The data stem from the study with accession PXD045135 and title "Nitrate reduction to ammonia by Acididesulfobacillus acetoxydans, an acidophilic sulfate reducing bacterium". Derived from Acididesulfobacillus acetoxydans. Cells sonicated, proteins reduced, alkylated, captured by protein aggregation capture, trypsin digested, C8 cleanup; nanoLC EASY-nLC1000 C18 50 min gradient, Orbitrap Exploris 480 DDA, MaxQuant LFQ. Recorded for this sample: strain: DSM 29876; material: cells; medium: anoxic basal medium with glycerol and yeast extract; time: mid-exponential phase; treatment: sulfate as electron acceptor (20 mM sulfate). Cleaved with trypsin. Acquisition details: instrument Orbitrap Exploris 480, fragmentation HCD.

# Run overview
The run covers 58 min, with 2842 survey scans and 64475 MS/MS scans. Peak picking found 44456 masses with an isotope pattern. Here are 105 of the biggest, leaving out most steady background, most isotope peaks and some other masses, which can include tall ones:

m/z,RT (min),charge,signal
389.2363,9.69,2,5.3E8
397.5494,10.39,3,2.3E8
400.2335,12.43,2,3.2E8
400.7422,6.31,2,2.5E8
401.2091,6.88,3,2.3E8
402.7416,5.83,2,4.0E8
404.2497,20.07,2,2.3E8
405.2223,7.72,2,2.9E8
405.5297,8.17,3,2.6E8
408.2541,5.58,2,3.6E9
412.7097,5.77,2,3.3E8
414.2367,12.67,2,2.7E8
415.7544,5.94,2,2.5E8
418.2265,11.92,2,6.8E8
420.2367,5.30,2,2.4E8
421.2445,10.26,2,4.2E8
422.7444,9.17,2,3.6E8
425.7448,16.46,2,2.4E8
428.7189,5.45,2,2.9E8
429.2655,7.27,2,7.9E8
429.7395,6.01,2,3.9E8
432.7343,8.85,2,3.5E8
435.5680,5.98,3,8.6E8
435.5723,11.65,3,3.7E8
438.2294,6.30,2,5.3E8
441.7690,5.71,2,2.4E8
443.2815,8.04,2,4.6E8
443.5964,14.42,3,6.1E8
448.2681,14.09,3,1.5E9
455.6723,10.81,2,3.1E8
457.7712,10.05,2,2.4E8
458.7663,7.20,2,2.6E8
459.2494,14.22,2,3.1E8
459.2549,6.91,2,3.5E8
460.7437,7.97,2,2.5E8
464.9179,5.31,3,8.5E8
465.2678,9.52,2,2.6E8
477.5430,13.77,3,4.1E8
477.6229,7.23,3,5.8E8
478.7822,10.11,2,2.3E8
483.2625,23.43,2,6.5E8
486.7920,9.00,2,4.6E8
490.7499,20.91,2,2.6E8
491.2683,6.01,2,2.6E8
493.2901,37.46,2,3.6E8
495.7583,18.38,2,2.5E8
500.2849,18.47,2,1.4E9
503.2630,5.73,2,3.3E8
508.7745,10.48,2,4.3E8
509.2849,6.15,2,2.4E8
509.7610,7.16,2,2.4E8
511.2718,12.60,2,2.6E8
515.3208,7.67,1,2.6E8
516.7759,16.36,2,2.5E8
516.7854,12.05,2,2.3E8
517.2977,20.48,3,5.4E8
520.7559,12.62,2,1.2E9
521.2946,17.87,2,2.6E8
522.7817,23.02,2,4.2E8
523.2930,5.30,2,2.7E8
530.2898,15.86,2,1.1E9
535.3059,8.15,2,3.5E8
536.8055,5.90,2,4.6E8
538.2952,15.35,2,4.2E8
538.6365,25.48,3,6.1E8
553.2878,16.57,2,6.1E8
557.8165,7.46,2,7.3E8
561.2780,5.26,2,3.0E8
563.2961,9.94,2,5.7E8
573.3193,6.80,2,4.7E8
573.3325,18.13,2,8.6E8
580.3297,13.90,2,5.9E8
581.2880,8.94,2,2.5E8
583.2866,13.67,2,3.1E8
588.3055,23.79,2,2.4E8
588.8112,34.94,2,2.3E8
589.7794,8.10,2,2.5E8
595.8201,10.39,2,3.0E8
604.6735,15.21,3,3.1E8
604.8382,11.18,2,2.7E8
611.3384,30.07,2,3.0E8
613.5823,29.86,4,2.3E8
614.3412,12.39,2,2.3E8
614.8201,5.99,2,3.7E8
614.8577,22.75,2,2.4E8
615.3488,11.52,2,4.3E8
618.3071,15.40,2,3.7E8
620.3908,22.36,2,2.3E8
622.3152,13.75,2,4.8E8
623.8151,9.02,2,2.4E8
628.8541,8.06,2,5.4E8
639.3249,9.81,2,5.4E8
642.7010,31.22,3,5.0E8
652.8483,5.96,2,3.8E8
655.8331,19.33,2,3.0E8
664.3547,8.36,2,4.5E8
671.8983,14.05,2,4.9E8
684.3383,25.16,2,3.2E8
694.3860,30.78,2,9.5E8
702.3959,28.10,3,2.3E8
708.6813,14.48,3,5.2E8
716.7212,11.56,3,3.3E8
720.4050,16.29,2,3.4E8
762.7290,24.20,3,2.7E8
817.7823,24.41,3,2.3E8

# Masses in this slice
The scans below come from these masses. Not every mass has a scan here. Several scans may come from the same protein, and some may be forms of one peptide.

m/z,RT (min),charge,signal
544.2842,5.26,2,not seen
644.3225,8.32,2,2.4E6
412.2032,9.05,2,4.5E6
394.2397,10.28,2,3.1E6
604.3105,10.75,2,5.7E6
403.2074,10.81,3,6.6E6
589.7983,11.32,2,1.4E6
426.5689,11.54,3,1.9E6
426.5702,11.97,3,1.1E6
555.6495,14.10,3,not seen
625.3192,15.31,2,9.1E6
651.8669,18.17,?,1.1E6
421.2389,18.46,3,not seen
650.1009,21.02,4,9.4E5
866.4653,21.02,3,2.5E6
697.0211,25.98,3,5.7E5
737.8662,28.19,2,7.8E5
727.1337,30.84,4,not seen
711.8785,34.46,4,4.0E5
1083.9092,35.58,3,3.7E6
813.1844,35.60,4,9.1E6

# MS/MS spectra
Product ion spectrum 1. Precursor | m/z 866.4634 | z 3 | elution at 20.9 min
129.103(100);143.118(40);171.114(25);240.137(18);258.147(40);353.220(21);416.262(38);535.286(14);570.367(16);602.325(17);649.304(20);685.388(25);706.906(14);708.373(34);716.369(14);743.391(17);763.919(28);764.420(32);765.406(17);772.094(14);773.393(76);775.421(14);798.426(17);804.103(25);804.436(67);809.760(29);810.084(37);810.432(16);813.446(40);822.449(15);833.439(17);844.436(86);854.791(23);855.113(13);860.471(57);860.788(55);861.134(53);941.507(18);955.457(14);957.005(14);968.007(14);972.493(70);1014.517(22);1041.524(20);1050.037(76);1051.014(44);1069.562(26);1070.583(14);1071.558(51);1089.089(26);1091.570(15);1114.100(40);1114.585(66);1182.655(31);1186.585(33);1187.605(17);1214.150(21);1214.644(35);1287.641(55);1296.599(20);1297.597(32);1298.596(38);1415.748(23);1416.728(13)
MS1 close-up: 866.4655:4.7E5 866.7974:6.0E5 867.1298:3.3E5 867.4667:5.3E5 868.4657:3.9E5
Possible peptides:
  GISLKADQQQIKTDVQAGNADAVAR - firm, 99%
Source protein: Uncharacterized protein (DEACI_1047, A0A8S0WM92)
Fragment ions:
y4	416.26
y6	602.33
y7	716.37
y8	773.39
y9	844.44
y10	972.49
y11	1071.56
y12	1186.59
y13	1287.64
y14	1415.75
y14²⁺	708.37
y18²⁺	957.01
y19²⁺	1014.52
y20²⁺	1050.04
y21²⁺	1114.10
y23²⁺	1214.15
y23³⁺	809.76
b2	171.11
b3	258.15
b6	570.37
b7	685.39
b8	813.45
b9	941.51
b10	1069.56
b10²⁺	535.29
b11	1182.66
b14²⁺	763.92
b21²⁺	1091.57
y10-NH3	955.46
y20-NH3²⁺	1041.52
b3-H2O	240.14
b4-H2O	353.22
b15-H2O²⁺	804.44
a2	143.12
parent-H2O³⁺	860.47
parent-NH3³⁺	860.79
b14²⁺ isotope	764.42
y23²⁺ isotope	1214.64

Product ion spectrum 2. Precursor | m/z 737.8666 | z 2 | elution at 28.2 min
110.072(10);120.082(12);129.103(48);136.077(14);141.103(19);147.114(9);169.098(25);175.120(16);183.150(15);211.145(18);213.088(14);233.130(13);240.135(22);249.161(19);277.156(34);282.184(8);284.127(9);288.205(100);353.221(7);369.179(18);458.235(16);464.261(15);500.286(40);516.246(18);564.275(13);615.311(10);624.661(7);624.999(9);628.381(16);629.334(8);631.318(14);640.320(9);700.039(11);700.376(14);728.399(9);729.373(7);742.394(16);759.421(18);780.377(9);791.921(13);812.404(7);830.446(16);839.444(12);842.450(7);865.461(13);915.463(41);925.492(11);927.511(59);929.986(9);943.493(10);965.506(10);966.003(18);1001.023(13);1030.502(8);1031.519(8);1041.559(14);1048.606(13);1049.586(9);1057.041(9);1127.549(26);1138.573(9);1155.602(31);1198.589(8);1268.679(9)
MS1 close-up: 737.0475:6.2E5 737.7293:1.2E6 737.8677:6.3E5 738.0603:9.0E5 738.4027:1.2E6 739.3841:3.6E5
Possible peptides:
  LYAPDPADVEWAK - good, 90%
Source protein: Citrate lyase beta subunit-like (DEACI_2824, A0A8S0XZ75)
Fragment ions:
y1	147.11
y8	915.46
y8²⁺	458.24
y9	1030.50
y10	1127.55
y10²⁺	564.28
y11	1198.59
b2	277.16
y1-H2O	129.10
y4-NH3	516.25
y5-NH3	615.31
a2	249.16
int(APD)	284.13
Imm-Y	136.08
Probable second peptide in the scan: IPAAEFVNTINNPAMKPDIR, 3+, precursor 737.73. Ions: y1 175.12, b2 211.15, b3 282.18, y2 288.21, b4 353.22, y4 500.29, y5 628.38, b6 629.33, b7 728.40, y6 759.42, b8 842.45, y8 927.51, b9 943.49, y9 1041.56, y10 1155.60, y11 1268.68

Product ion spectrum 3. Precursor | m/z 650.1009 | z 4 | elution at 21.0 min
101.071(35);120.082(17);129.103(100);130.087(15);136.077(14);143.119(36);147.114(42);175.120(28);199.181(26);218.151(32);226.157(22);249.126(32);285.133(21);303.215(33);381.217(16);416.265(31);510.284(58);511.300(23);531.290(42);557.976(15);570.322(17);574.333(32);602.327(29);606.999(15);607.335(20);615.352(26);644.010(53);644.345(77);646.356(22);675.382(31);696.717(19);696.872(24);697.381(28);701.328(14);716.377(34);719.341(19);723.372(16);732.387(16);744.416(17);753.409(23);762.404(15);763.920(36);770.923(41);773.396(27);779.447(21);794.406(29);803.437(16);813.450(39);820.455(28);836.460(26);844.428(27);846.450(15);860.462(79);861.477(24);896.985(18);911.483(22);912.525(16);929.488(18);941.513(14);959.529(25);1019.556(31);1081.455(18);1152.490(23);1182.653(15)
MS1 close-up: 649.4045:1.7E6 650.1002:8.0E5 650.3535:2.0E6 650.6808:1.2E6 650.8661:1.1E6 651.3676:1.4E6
Same neutral mass as scan 1, in a different charge state and at about the same time. Recurring here: scan 1's b9, b11, b14²⁺, y4, y6, y7, y8 and y9.
Possible peptides:
  GISLKADQQQIKTDVQAGNADAVAR - good, 90%
Source protein: Uncharacterized protein (DEACI_1047, A0A8S0WM92)
Fragment ions:
y1	175.12
y4	416.27
y5	531.29
y6	602.33
y7	716.38
y8	773.40
y9	844.43
y15³⁺	510.28
b8	813.45
b9	941.51
b11	1182.65
b14²⁺	763.92
a2	143.12
Imm-Q	101.07
Probable second peptide in the scan: LLFHPQTGKLYGGQVVGQTGVDKR, 4+, precursor 650.36. Ions: y2 303.22, y5 574.33, y6 675.38, y8 860.46, y9 959.53

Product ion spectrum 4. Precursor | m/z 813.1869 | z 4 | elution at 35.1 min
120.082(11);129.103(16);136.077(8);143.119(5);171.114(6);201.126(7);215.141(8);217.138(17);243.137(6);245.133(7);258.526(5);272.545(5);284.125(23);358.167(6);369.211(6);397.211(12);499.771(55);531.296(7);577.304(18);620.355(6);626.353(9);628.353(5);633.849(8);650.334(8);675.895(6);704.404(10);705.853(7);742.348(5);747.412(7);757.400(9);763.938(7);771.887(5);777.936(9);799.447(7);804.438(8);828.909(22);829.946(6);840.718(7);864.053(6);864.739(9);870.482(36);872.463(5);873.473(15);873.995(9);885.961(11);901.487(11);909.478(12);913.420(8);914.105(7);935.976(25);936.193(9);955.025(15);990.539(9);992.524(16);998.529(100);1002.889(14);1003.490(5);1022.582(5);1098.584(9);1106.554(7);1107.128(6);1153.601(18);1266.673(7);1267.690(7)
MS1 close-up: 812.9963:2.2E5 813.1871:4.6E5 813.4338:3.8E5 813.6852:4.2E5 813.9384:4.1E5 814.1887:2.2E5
Possible peptides:
  MISKAPEIPADIITLDLEDSVPPAEKETAR - good, 90%
Source protein: Citrate lyase beta subunit-like (DEACI_2824, A0A8S0XZ75)
Fragment ions:
y7	804.44
y8	901.49
y9	998.53
y9²⁺	499.77
y12²⁺	650.33
y15²⁺	828.91
y17²⁺	935.98
y18²⁺	992.52
y20²⁺	1106.55
b2	245.13
b5	531.30
b6	628.35
b7	757.40
b8	870.48
b11	1153.60
b11²⁺	577.30
b12	1266.67
b12²⁺	633.85
y13-H2O²⁺	705.85
a2	217.14
int(IS)	201.13
int(IT)	215.14
int(EI)	243.14
int(PAD)	284.13
int(IPAD)	397.21

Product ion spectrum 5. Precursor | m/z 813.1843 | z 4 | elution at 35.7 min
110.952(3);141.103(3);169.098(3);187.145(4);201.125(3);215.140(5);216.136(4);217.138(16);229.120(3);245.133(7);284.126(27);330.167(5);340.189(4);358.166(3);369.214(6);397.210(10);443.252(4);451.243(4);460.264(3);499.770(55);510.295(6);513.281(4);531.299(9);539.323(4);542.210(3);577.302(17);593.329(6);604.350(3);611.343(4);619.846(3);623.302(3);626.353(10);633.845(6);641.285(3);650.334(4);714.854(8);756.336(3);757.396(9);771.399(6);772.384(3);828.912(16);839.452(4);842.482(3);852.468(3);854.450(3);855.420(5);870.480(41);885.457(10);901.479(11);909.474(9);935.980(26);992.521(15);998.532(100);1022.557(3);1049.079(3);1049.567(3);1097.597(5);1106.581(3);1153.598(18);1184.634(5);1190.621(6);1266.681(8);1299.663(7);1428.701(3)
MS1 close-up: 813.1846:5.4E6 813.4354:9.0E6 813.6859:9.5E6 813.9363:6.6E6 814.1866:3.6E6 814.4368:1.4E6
The same precursor as scan 4. Shared peaks include scan 4's b12²⁺, y8, y9, y9²⁺, y12²⁺, y15²⁺, y17²⁺ and y18²⁺.
Possible peptides:
  MISKAPEIPADIITLDLEDSVPPAEKETAR - firm, 99%
Source protein: Citrate lyase beta subunit-like (DEACI_2824, A0A8S0XZ75)
Fragment ions:
y5	604.35
y8	901.48
y8²⁺	451.24
y9	998.53
y9²⁺	499.77
y10	1097.60
y11	1184.63
y12	1299.66
y12²⁺	650.33
y13	1428.70
y13²⁺	714.85
y14²⁺	771.40
y15²⁺	828.91
y16²⁺	885.46
y17²⁺	935.98
y18²⁺	992.52
y20²⁺	1106.58
y22²⁺	1190.62
b2	245.13
b4	460.26
b5	531.30
b7	757.40
b8	870.48
b11	1153.60
b11²⁺	577.30
b12	1266.68
b12²⁺	633.85
b8-H2O	852.47
a2	217.14
a8	842.48
int(AP-CO)	141.10
int(AP)	169.10
int(IT-CO)	187.15
int(IS)	201.13
int(IT)	215.14
int(SK)	216.14
int(DI)	229.12
int(PAD)	284.13
int(TLD)	330.17
int(PEI)	340.19
int(DLE)	358.17
int(IPAD)	397.21
int(DIIT)	443.25
int(PADII)	510.30
int(PADIIT)	611.34
int(PEIPAD)	623.30

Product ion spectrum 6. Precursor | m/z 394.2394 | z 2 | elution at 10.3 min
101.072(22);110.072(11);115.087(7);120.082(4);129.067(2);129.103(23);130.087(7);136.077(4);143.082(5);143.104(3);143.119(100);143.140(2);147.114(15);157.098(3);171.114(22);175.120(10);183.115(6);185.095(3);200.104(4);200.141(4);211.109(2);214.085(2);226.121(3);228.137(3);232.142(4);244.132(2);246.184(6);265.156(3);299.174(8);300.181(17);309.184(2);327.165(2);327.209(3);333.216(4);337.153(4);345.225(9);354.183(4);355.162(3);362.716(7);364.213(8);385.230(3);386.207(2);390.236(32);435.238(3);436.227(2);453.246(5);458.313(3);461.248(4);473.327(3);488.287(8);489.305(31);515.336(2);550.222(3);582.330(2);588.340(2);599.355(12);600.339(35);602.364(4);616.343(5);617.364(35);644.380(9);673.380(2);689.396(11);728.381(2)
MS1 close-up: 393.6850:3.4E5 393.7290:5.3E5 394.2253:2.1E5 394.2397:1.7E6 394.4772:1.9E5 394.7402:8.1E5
Possible peptides:
  GLQVGSVK - good, 95%
Source protein: Citrate lyase beta subunit-like (DEACI_2824, A0A8S0XZ75)
Fragment ions:
y1	147.11
y2	246.18
y3	333.22
y4	390.24
y5	489.31
y6	617.36
y6²⁺	309.18
b2	171.11
b3	299.17
y1-H2O	129.10
y1-NH3	130.09
y6-H2O	599.36
y6-NH3	600.34
y6-H2O²⁺	300.18
a2	143.12
parent-H2O²⁺	385.23
int(VG)	157.10
int(QV-CO)	200.14
int(VGS-H2O)	226.12
int(QV)	228.14
int(VGS)	244.13
Imm-Q	101.07

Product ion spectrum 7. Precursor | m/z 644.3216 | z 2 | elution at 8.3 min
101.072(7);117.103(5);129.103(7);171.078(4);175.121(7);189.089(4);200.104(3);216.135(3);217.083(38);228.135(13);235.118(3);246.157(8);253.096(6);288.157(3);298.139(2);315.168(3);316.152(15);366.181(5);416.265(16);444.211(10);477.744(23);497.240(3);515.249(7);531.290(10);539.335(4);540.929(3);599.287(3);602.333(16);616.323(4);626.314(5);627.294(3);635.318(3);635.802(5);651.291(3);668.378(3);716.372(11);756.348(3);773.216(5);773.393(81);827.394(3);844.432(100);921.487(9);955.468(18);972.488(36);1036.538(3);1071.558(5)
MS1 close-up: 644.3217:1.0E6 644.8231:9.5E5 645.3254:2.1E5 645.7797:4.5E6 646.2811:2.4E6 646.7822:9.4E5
Against scan 1, the neutral mass is about 1309.74 Da lighter. Recurring here: that scan's y4, y6, y7, y8, y9, y10 and y11.
Possible peptides:
  TDVQAGNADAVAR - firm, 99%
Source protein: Uncharacterized protein (DEACI_1047, A0A8S0WM92)
Fragment ions:
y1	175.12
y2	246.16
y4	416.27
y5	531.29
y6	602.33
y7	716.37
y8	773.39
y9	844.43
y10	972.49
y11	1071.56
b2	217.08
b3	316.15
b4	444.21
b5	515.25
y10-NH3	955.47
y10-H2O²⁺	477.74
b3-H2O	298.14
b5-H2O	497.24
a2	189.09
a3	288.16
parent-H2O²⁺	635.32
parent-NH3²⁺	635.80
int(QA)	200.10
int(VQ)	228.14
Imm-Q	101.07

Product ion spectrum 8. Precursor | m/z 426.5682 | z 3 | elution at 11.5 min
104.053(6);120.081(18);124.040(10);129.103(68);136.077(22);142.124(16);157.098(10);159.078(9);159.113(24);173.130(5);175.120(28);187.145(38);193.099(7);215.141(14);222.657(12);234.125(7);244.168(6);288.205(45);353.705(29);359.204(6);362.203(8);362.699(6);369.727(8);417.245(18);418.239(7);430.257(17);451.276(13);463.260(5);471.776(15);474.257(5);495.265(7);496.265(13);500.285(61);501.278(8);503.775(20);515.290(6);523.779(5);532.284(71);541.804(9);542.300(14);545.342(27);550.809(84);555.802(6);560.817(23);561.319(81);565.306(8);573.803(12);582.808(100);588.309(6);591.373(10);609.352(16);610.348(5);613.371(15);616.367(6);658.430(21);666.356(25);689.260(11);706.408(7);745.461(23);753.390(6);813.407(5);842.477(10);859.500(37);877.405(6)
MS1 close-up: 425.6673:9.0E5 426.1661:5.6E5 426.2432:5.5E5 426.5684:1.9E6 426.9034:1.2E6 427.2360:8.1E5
Possible peptides:
  ITGM(ox)NSLKELR - firm, 99%
Source protein: Uncharacterized protein (DEACI_1047, A0A8S0WM92)
Fragment ions:
y1	175.12
y2	288.21
y3	417.25
y4	545.34
y5	658.43
y6	745.46
y7	859.50
y7²⁺	430.26
y8²⁺	503.78
y9²⁺	532.28
y10²⁺	582.81
b2	215.14
y7-NH3	842.48
y8-CH4SO²⁺	471.78
y8-NH3²⁺	495.27
y9-CH4SO²⁺	500.29
y9-NH3²⁺	523.78
y10-CH4SO²⁺	550.81
y10-H2O²⁺	573.80
a2	187.15
a3	244.17
int(TG)	159.08
Imm-M	104.05

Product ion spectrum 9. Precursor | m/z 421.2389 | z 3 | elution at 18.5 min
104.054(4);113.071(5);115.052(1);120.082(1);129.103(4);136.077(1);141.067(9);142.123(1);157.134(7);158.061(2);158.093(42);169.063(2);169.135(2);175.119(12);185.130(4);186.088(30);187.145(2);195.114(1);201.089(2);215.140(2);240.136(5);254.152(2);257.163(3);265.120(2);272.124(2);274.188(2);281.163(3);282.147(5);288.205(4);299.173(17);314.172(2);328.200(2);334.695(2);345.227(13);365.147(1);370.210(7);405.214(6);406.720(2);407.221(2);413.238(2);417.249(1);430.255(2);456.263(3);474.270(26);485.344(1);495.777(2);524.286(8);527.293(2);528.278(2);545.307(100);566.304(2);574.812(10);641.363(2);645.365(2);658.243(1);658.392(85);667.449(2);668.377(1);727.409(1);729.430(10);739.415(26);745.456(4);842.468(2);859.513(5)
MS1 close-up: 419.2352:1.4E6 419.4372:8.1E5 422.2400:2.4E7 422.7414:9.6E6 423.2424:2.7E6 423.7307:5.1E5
Against scan 8, the neutral mass is about 15.99 Da lighter. Recurring here: scan 8's b2, y1, y2, y3, y6, y7 and y7²⁺. Shifted by that mass, divided by the ion's charge: that scan's y8²⁺ to 495.78, y9²⁺ to 524.29, y10²⁺ to 574.81.
Possible peptides:
  ITGMNSLKELR - firm, 99%
Source protein: Uncharacterized protein (DEACI_1047, A0A8S0WM92)
Fragment ions:
y1	175.12
y2	288.21
y3	417.25
y6	745.46
y7	859.51
y7²⁺	430.26
y8²⁺	495.78
y9²⁺	524.29
y10²⁺	574.81
b2	215.14
y1-NH3	158.09
y7-NH3	842.47
y10-NH3²⁺	566.30
b3-H2O	254.15
a2	187.15
Imm-M	104.05

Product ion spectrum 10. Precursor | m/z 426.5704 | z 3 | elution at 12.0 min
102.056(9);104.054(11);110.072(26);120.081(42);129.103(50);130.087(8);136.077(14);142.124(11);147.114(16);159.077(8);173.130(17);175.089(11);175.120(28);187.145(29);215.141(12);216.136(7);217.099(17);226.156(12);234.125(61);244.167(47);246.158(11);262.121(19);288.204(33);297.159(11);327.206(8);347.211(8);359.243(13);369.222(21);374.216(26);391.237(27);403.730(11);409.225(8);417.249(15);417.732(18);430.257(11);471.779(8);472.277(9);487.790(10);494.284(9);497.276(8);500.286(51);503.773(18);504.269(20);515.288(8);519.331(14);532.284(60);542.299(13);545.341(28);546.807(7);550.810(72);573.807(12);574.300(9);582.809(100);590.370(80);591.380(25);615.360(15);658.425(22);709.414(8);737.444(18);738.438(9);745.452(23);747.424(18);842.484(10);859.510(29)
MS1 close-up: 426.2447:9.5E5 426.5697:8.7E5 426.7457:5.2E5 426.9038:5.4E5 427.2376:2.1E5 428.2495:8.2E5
The same precursor as scan 8 and at about the same time. Recurring here: that scan's y4, y5, y6, y7, y7²⁺, y8²⁺, y9²⁺ and y10²⁺.
Possible peptides:
  ITGM(ox)NSLKELR - firm, 99%
Source protein: Uncharacterized protein (DEACI_1047, A0A8S0WM92)
Fragment ions:
y1	175.12
y2	288.20
y3	417.25
y4	545.34
y5	658.43
y6	745.45
y7	859.51
y7²⁺	430.26
y8²⁺	503.77
y9²⁺	532.28
y10²⁺	582.81
b2	215.14
y7-NH3	842.48
y9-CH4SO²⁺	500.29
y10-CH4SO²⁺	550.81
y10-H2O²⁺	573.81
y10-NH3²⁺	574.30
a2	187.15
a3	244.17
Imm-E	102.06
Imm-M	104.05

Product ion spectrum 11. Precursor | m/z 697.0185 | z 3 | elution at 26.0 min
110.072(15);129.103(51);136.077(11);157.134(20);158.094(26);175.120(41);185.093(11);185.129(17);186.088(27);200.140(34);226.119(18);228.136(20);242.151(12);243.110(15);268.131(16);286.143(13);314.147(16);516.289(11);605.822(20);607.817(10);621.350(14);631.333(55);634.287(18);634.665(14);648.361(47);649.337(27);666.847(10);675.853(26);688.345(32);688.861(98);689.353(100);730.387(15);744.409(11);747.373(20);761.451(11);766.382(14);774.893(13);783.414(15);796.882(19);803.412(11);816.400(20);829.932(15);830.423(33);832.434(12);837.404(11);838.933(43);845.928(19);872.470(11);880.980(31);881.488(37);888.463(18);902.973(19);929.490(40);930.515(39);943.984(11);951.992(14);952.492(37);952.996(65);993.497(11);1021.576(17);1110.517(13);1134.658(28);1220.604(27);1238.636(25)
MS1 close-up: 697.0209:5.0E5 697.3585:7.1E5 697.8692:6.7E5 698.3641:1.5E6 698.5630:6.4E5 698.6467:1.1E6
Possible peptides:
  NAGAVQQDFTKLQGDLNNR - good, 90%
Source protein: Uncharacterized protein (DEACI_1047, A0A8S0WM92)
Fragment ions:
y1	175.12
y4	516.29
y6	688.35
y7	816.40
y8	929.49
y13²⁺	774.89
y14²⁺	838.93
y15²⁺	888.46
y17²⁺	952.49
b2	186.09
b3	243.11
b4	314.15
y13-NH3²⁺	766.38
y14-H2O²⁺	829.93
y14-NH3²⁺	830.42
y17-NH3²⁺	943.98
a2	158.09
int(GAV)	228.14
int(GDL)	286.14
y17²⁺ isotope	953.00

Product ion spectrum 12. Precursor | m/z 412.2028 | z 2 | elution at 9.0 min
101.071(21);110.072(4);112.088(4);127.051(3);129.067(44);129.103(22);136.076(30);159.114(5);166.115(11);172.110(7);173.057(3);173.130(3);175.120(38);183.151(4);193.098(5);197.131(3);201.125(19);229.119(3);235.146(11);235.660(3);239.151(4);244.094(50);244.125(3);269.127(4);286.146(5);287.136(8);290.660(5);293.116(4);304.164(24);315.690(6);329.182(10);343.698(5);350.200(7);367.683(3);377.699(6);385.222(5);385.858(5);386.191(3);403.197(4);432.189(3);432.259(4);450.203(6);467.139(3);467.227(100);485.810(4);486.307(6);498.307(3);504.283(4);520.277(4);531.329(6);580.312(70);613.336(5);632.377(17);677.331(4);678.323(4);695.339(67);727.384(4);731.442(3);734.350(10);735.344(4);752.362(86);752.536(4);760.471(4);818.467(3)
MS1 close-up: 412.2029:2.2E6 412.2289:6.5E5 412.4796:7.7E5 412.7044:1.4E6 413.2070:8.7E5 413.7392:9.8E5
Possible peptides:
  AGDLYER - firm, 99%
Source protein: Nitrate reductase (DEACI_1356, A0A8S0VWC2)
Fragment ions:
y1	175.12
y2	304.16
y3	467.23
y4	580.31
y4²⁺	290.66
y5	695.34
y6	752.36
b2	129.07
b3	244.09
y2-NH3	287.14
y3-NH3	450.20
y5-H2O	677.33
y6-H2O	734.35
y6-H2O²⁺	367.68
a2	101.07
parent-H2O²⁺	403.20
int(GD)	173.06
int(DL-CO)	201.13
int(DL)	229.12
int(YE)	293.12
Imm-R-NH3	112.09
Imm-Y	136.08
Probable second peptide in the scan: VREIDNTSVTVERK, 4+, precursor 412.23. Ions: b3 385.22, y3 432.26, b4 498.31, y4 531.33, b5 613.34, y5 632.38, y6 731.44

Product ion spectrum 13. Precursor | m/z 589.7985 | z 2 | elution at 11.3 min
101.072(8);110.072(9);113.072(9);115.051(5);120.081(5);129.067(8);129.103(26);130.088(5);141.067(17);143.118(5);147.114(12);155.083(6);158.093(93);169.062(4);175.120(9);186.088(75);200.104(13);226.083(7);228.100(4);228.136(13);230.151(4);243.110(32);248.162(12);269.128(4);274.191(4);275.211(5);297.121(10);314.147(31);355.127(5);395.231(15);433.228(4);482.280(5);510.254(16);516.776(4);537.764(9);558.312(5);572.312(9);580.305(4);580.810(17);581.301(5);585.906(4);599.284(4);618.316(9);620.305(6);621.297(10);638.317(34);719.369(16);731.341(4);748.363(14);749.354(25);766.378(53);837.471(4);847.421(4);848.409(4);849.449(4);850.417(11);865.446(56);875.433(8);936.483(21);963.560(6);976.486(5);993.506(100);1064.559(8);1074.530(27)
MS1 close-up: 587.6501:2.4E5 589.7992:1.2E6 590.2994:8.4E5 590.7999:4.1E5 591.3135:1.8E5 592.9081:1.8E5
Against scan 11, the neutral mass is about 910.45 Da lighter. Shared peaks include that scan's b2, b3 and b4. Shifted by that mass, divided by the ion's charge: that scan's y15²⁺ to 433.23 (y7²⁺ here).
Possible peptides:
  NAGAVQQDFTK - firm, 99%
Source protein: Uncharacterized protein (DEACI_1047, A0A8S0WM92)
Fragment ions:
y1	147.11
y2	248.16
y3	395.23
y4	510.25
y5	638.32
y6	766.38
y7	865.45
y7²⁺	433.23
y8	936.48
y9	993.51
b2	186.09
b3	243.11
b4	314.15
y1-H2O	129.10
y1-NH3	130.09
y2-H2O	230.15
y5-H2O	620.31
y5-NH3	621.30
y6-H2O	748.36
y6-NH3	749.35
y9-NH3	976.49
b2-NH3	169.06
b3-NH3	226.08
b4-NH3	297.12
a2	158.09
int(AG)	129.07
int(AGA)	200.10
int(VQ)	228.14
Imm-Q	101.07
Imm-F	120.08

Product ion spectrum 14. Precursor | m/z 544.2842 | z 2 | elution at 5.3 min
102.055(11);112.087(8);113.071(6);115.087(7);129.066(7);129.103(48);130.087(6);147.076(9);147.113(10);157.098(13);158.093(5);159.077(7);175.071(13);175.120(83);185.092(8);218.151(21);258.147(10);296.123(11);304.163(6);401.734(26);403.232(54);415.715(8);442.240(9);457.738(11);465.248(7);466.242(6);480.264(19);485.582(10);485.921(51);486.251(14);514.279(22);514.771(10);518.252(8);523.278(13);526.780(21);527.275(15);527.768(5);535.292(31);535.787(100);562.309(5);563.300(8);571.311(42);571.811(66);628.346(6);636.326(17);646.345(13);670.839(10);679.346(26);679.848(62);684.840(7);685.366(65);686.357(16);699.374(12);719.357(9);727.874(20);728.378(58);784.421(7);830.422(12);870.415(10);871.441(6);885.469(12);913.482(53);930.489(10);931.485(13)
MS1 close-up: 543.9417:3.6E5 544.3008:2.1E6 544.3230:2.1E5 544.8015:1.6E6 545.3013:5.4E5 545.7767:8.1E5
Possible peptides:
  SAVMHKTDAK - good, 90%
Source protein: Large ribosomal subunit protein bL35 (rpmI, A0A8S0XV25)
Fragment ions:
y1	147.11
y2	218.15
y6	699.37
y7	830.42
y7²⁺	415.72
y8²⁺	465.25
b2	159.08
b3	258.15
b8	870.42
y1-H2O	129.10
y1-NH3	130.09
b6-H2O	636.33

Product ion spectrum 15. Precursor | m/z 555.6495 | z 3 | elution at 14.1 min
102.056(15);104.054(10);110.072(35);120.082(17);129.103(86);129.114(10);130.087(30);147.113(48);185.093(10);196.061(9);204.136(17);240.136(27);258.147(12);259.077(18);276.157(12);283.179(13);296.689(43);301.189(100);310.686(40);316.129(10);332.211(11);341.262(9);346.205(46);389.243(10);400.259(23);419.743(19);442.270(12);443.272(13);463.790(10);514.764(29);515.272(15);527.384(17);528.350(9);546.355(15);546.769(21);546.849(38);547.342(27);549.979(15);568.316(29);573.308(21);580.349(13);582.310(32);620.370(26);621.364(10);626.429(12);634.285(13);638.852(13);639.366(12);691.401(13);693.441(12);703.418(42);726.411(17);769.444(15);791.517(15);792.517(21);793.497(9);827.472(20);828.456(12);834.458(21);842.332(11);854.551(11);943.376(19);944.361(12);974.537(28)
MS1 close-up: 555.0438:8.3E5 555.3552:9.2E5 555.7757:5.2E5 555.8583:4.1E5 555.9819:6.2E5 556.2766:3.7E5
Possible peptides:
  IVRNHAFTSHILEK - firm, 99%
Source protein: Large ribosomal subunit protein bL35 (rpmI, A0A8S0XV25)
Fragment ions:
y1	147.11
y2	276.16
y3	389.24
y6	726.41
y7	827.47
y8	974.54
b5	620.37
b5²⁺	310.69
b6	691.40
b6²⁺	346.21
b7²⁺	419.74
b10²⁺	582.31
b11²⁺	638.85
y1-H2O	129.10
y1-NH3	130.09
y2-H2O	258.15
y5-H2O	621.36
b10-H2O²⁺	573.31
a3	341.26
parent-NH3³⁺	549.98
Imm-E	102.06
Imm-H	110.07
Imm-F	120.08
Imm-R	129.11

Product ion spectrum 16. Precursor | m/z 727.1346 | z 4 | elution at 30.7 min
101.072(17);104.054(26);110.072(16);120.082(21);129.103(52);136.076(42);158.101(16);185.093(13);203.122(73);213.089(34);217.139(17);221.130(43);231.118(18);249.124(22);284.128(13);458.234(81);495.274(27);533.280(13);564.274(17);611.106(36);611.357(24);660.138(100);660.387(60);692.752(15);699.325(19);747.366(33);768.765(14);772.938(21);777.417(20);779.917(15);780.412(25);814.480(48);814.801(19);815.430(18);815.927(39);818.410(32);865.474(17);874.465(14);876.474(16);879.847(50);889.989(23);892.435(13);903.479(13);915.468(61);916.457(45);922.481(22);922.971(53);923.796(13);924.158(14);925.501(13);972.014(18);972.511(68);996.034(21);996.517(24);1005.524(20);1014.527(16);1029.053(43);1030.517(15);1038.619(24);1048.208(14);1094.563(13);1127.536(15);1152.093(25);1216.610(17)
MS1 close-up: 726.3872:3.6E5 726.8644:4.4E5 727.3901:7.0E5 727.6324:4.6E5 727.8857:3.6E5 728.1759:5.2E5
Against scan 2, the neutral mass is about 1430.79 Da heavier. Shared peaks include scan 2's y8, y8²⁺, y10 and y10²⁺.
Possible peptides:
  MIIHPGQVELANKLYAPDPADVEWAK - good, 90%
Source protein: Citrate lyase beta subunit-like (DEACI_2824, A0A8S0XZ75)
Fragment ions:
y4	533.28
y6	747.37
y7	818.41
y8	915.47
y8²⁺	458.23
y10	1127.54
y10²⁺	564.27
y25³⁺	925.50
b4	495.27
b7	777.42
b8	876.47
b9	1005.52
b14²⁺	772.94
b16²⁺	889.99
b18²⁺	996.03
y1-H2O	129.10
a2	217.14
int(APD)	284.13
Imm-Q	101.07
Imm-M	104.05
Imm-H	110.07
Imm-Y	136.08

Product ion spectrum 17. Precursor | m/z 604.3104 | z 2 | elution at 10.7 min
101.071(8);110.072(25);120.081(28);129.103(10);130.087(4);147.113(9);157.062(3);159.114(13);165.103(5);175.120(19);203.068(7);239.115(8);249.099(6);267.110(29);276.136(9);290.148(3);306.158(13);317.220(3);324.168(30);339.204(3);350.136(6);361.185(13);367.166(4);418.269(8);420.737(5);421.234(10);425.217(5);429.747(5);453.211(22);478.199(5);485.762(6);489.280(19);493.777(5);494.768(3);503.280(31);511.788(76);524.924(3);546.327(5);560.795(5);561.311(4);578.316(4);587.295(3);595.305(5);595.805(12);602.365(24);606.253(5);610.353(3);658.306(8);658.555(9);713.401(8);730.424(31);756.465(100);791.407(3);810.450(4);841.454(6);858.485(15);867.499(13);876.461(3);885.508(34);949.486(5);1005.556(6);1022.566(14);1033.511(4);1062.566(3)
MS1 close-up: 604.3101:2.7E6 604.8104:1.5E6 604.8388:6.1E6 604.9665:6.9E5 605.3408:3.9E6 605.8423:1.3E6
Possible peptides:
  SDFQQLKADR - firm, 99%
Source protein: Uncharacterized protein (DEACI_1047, A0A8S0WM92)
Fragment ions:
y1	175.12
y2	290.15
y3	361.19
y4	489.28
y5	602.37
y6	730.42
y7	858.49
y7²⁺	429.75
y8	1005.56
y8²⁺	503.28
y9²⁺	560.80
b2	203.07
b3	350.14
b4	478.20
b5	606.25
b9	1033.51
y6-NH3	713.40
y7-NH3	841.45
y7-H2O²⁺	420.74
y7-NH3²⁺	421.23
y8-NH3²⁺	494.77
parent-H2O²⁺	595.31
parent-NH3²⁺	595.81
Imm-Q	101.07
Imm-F	120.08
Probable second peptide in the scan: SVHEPLQTGLK, 2+, precursor 604.84. Ions: y1 147.11, y3 317.22, b3 324.17, y4 418.27, b4 453.21, y5 546.33, y7 756.47, b7 791.41, y8 885.51, b9 949.49, y9 1022.57, b10 1062.57

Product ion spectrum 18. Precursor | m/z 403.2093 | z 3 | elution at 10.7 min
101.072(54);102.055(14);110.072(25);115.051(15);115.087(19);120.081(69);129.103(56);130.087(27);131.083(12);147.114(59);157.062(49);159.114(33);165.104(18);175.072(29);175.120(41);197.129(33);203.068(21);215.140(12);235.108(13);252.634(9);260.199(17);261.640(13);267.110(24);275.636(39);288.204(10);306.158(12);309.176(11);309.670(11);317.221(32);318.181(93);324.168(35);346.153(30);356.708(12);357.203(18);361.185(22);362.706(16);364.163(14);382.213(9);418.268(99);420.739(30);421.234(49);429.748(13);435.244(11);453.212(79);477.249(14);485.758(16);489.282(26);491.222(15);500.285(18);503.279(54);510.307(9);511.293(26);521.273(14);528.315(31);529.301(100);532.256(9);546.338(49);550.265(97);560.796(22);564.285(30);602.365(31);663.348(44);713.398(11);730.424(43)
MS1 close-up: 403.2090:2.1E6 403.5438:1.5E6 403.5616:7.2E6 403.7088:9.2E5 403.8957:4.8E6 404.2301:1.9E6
The same neutral mass as scan 17, in a different charge state and at about the same time. Shared peaks include scan 17's y1, y3, y4, y5, y6, y7²⁺, y8²⁺ and y9²⁺.
Possible peptides:
  SDFQQLKADR - firm, 99%
Source protein: Uncharacterized protein (DEACI_1047, A0A8S0WM92)
Fragment ions:
y1	175.12
y3	361.19
y4	489.28
y5	602.37
y6	730.42
y7²⁺	429.75
y8²⁺	503.28
y9²⁺	560.80
b2	203.07
y6-NH3	713.40
y6-H2O²⁺	356.71
y6-NH3²⁺	357.20
y7-H2O²⁺	420.74
y7-NH3²⁺	421.23
a2	175.07
Imm-Q	101.07
Imm-F	120.08
Probable second peptide in the scan: SVHEPLQTGLK, 3+, precursor 403.56. Ions: y1 147.11, y2 260.20, y3 317.22, b3 324.17, y4 418.27, b4 453.21, b5 550.27, b6 663.35

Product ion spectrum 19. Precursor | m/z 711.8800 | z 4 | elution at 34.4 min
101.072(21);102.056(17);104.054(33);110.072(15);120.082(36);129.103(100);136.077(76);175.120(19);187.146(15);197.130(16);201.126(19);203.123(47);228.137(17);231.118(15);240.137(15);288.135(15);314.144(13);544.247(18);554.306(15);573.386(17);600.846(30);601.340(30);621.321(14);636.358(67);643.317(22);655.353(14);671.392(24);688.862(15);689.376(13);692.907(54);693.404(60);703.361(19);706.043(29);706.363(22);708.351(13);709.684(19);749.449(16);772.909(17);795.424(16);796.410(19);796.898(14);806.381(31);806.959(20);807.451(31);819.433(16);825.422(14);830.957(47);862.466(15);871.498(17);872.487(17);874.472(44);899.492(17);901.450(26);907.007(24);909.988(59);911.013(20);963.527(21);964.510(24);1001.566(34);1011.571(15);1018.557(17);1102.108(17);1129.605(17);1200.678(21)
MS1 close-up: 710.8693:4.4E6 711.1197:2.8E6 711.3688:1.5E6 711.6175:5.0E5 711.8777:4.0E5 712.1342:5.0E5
Possible peptides:
  MVDTPVYLNAQDILAAQAEIDAKAKR - firm, 99%
Source protein: Citrate lyase beta subunit-like (DEACI_2824, A0A8S0XZ75)
Fragment ions:
y1	175.12
y5	573.39
y11	1200.68
y11²⁺	600.85
y12²⁺	636.36
y13²⁺	692.91
y14²⁺	749.45
y15²⁺	806.96
y18²⁺	963.53
b2	231.12
b5	544.25
b6	643.32
b7	806.38
y6-NH3	671.39
y16-NH3²⁺	862.47
y19-NH3²⁺	1011.57
b8-H2O	901.45
a2	203.12
Imm-Q	101.07
Imm-E	102.06
Imm-M	104.05
Imm-Y	136.08
y13²⁺ isotope	693.40

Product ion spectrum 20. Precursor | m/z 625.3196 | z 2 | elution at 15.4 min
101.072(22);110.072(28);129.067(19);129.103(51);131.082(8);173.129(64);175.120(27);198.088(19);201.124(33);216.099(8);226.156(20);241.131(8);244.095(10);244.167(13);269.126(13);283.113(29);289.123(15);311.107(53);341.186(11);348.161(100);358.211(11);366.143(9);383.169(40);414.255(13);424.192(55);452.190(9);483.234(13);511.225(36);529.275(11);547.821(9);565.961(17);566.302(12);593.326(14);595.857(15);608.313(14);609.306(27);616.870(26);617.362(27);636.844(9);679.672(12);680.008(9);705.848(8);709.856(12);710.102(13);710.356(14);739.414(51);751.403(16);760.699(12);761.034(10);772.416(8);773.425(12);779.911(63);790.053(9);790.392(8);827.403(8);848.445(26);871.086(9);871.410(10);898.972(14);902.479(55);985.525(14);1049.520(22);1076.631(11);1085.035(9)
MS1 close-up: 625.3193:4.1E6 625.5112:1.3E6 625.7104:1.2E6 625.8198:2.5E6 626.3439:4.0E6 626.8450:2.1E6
Possible peptides:
  SIM(ox)YIPGNNPK - firm, 99%
Source protein: Citrate lyase beta subunit-like (DEACI_2824, A0A8S0XZ75)
Fragment ions:
y2	244.17
y3	358.21
y5	529.28
y7	739.41
y8	902.48
y9	1049.52
b2	201.12
b3	348.16
b4	511.23
y1-H2O	129.10
y2-H2O	226.16
y3-NH3	341.19
y6-NH3	609.31
a2	173.13
int(PGN)	269.13
int(PGNN)	383.17
int(IM(ox)Y)	424.19

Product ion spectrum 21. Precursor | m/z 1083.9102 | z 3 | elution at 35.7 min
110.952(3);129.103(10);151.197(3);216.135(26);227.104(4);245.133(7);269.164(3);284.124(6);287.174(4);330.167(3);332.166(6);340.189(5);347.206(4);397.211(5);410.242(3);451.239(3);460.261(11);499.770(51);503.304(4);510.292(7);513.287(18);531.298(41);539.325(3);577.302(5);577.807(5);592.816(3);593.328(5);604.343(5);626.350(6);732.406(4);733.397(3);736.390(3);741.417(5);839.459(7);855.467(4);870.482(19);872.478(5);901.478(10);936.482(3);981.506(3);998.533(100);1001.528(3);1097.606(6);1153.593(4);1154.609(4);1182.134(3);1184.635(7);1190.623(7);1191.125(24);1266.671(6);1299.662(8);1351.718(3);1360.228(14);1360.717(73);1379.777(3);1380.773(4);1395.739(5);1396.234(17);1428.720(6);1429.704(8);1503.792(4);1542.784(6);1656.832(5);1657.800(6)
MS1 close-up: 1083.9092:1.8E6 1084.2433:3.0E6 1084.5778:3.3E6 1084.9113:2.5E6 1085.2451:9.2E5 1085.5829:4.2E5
The same neutral mass as scan 5, at another charge and at about the same time. Recurring here: scan 5's y8²⁺, y9, y9²⁺, y10, y11, y12, y13 and y22²⁺.
Possible peptides:
  MISKAPEIPADIITLDLEDSVPPAEKETAR - firm, 99%
Source protein: Citrate lyase beta subunit-like (DEACI_2824, A0A8S0XZ75)
Fragment ions:
y3	347.21
y5	604.34
y6	733.40
y8	901.48
y8²⁺	451.24
y9	998.53
y9²⁺	499.77
y10	1097.61
y11	1184.64
y11²⁺	592.82
y12	1299.66
y13	1428.72
y15	1656.83
y22²⁺	1190.62
y25²⁺	1360.23
y26²⁺	1395.74
b2	245.13
b3	332.17
b4	460.26
b5	531.30
b8	870.48
b11	1153.59
b11²⁺	577.30
b12	1266.67
b13	1379.78
y9-NH3	981.51
y25-NH3²⁺	1351.72
b5-H2O	513.29
b14-NH3²⁺	732.41
a5	503.30
int(SK)	216.14
int(PE)	227.10
int(SKA-H2O)	269.16
int(PAD)	284.12
int(SKA)	287.17
int(TLD)	330.17
int(PEI)	340.19
int(IPAD)	397.21
int(PADII)	510.29
b11²⁺ isotope	577.81
b13 isotope	1380.77

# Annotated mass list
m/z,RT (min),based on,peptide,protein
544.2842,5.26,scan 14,SAVMHKTDAK,rpmI
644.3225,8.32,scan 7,TDVQAGNADAVAR,Uncharacterized protein (A0A8S0WM92)
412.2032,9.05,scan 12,AGDLYER,Nitrate reductase (A0A8S0VWC2)
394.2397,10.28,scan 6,GLQVGSVK,Citrate lyase beta subunit-like (A0A8S0XZ75)
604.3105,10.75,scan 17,SDFQQLKADR,Uncharacterized protein (A0A8S0WM92)
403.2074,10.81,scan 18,SDFQQLKADR,Uncharacterized protein (A0A8S0WM92)
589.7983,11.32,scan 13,NAGAVQQDFTK,Uncharacterized protein (A0A8S0WM92)
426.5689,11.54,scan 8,ITGM(ox)NSLKELR,Uncharacterized protein (A0A8S0WM92)
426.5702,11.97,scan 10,ITGM(ox)NSLKELR,Uncharacterized protein (A0A8S0WM92)
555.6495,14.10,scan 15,IVRNHAFTSHILEK,rpmI
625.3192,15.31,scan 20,SIM(ox)YIPGNNPK,Citrate lyase beta subunit-like (A0A8S0XZ75)
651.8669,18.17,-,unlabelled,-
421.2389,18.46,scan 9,ITGMNSLKELR,Uncharacterized protein (A0A8S0WM92)
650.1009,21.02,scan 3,GISLKADQQQIKTDVQAGNADAVAR,Uncharacterized protein (A0A8S0WM92)
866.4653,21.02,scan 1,GISLKADQQQIKTDVQAGNADAVAR,Uncharacterized protein (A0A8S0WM92)
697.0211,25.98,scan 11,NAGAVQQDFTKLQGDLNNR,Uncharacterized protein (A0A8S0WM92)
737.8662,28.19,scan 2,LYAPDPADVEWAK,Citrate lyase beta subunit-like (A0A8S0XZ75)
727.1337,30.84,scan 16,MIIHPGQVELANKLYAPDPADVEWAK,Citrate lyase beta subunit-like (A0A8S0XZ75)
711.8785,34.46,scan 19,MVDTPVYLNAQDILAAQAEIDAKAKR,Citrate lyase beta subunit-like (A0A8S0XZ75)
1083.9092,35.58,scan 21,MISKAPEIPADIITLDLEDSVPPAEKETAR,Citrate lyase beta subunit-like (A0A8S0XZ75)
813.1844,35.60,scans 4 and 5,MISKAPEIPADIITLDLEDSVPPAEKETAR,Citrate lyase beta subunit-like (A0A8S0XZ75)

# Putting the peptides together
- Scans 1, 3, 7, 8, 9, 10, 11, 13, 17 and 18: 6 peptides of Uncharacterized protein (DEACI_1047, A0A8S0WM92). These scans cover residues 47-57, 97-106, 110-128 and 205-229 of its 259 residues.
- Scans 2, 4, 5, 6, 16, 19, 20 and 21: 6 peptides of Citrate lyase beta subunit-like (DEACI_2824, A0A8S0XZ75). These scans cover residues 6-46, 116-123, 220-245 and 269-294 of its 294 residues.
- Scans 14 and 15: 2 peptides of Large ribosomal subunit protein bL35 (rpmI, A0A8S0XV25). These scans cover residues 22-35 and 47-56 of its 65 residues.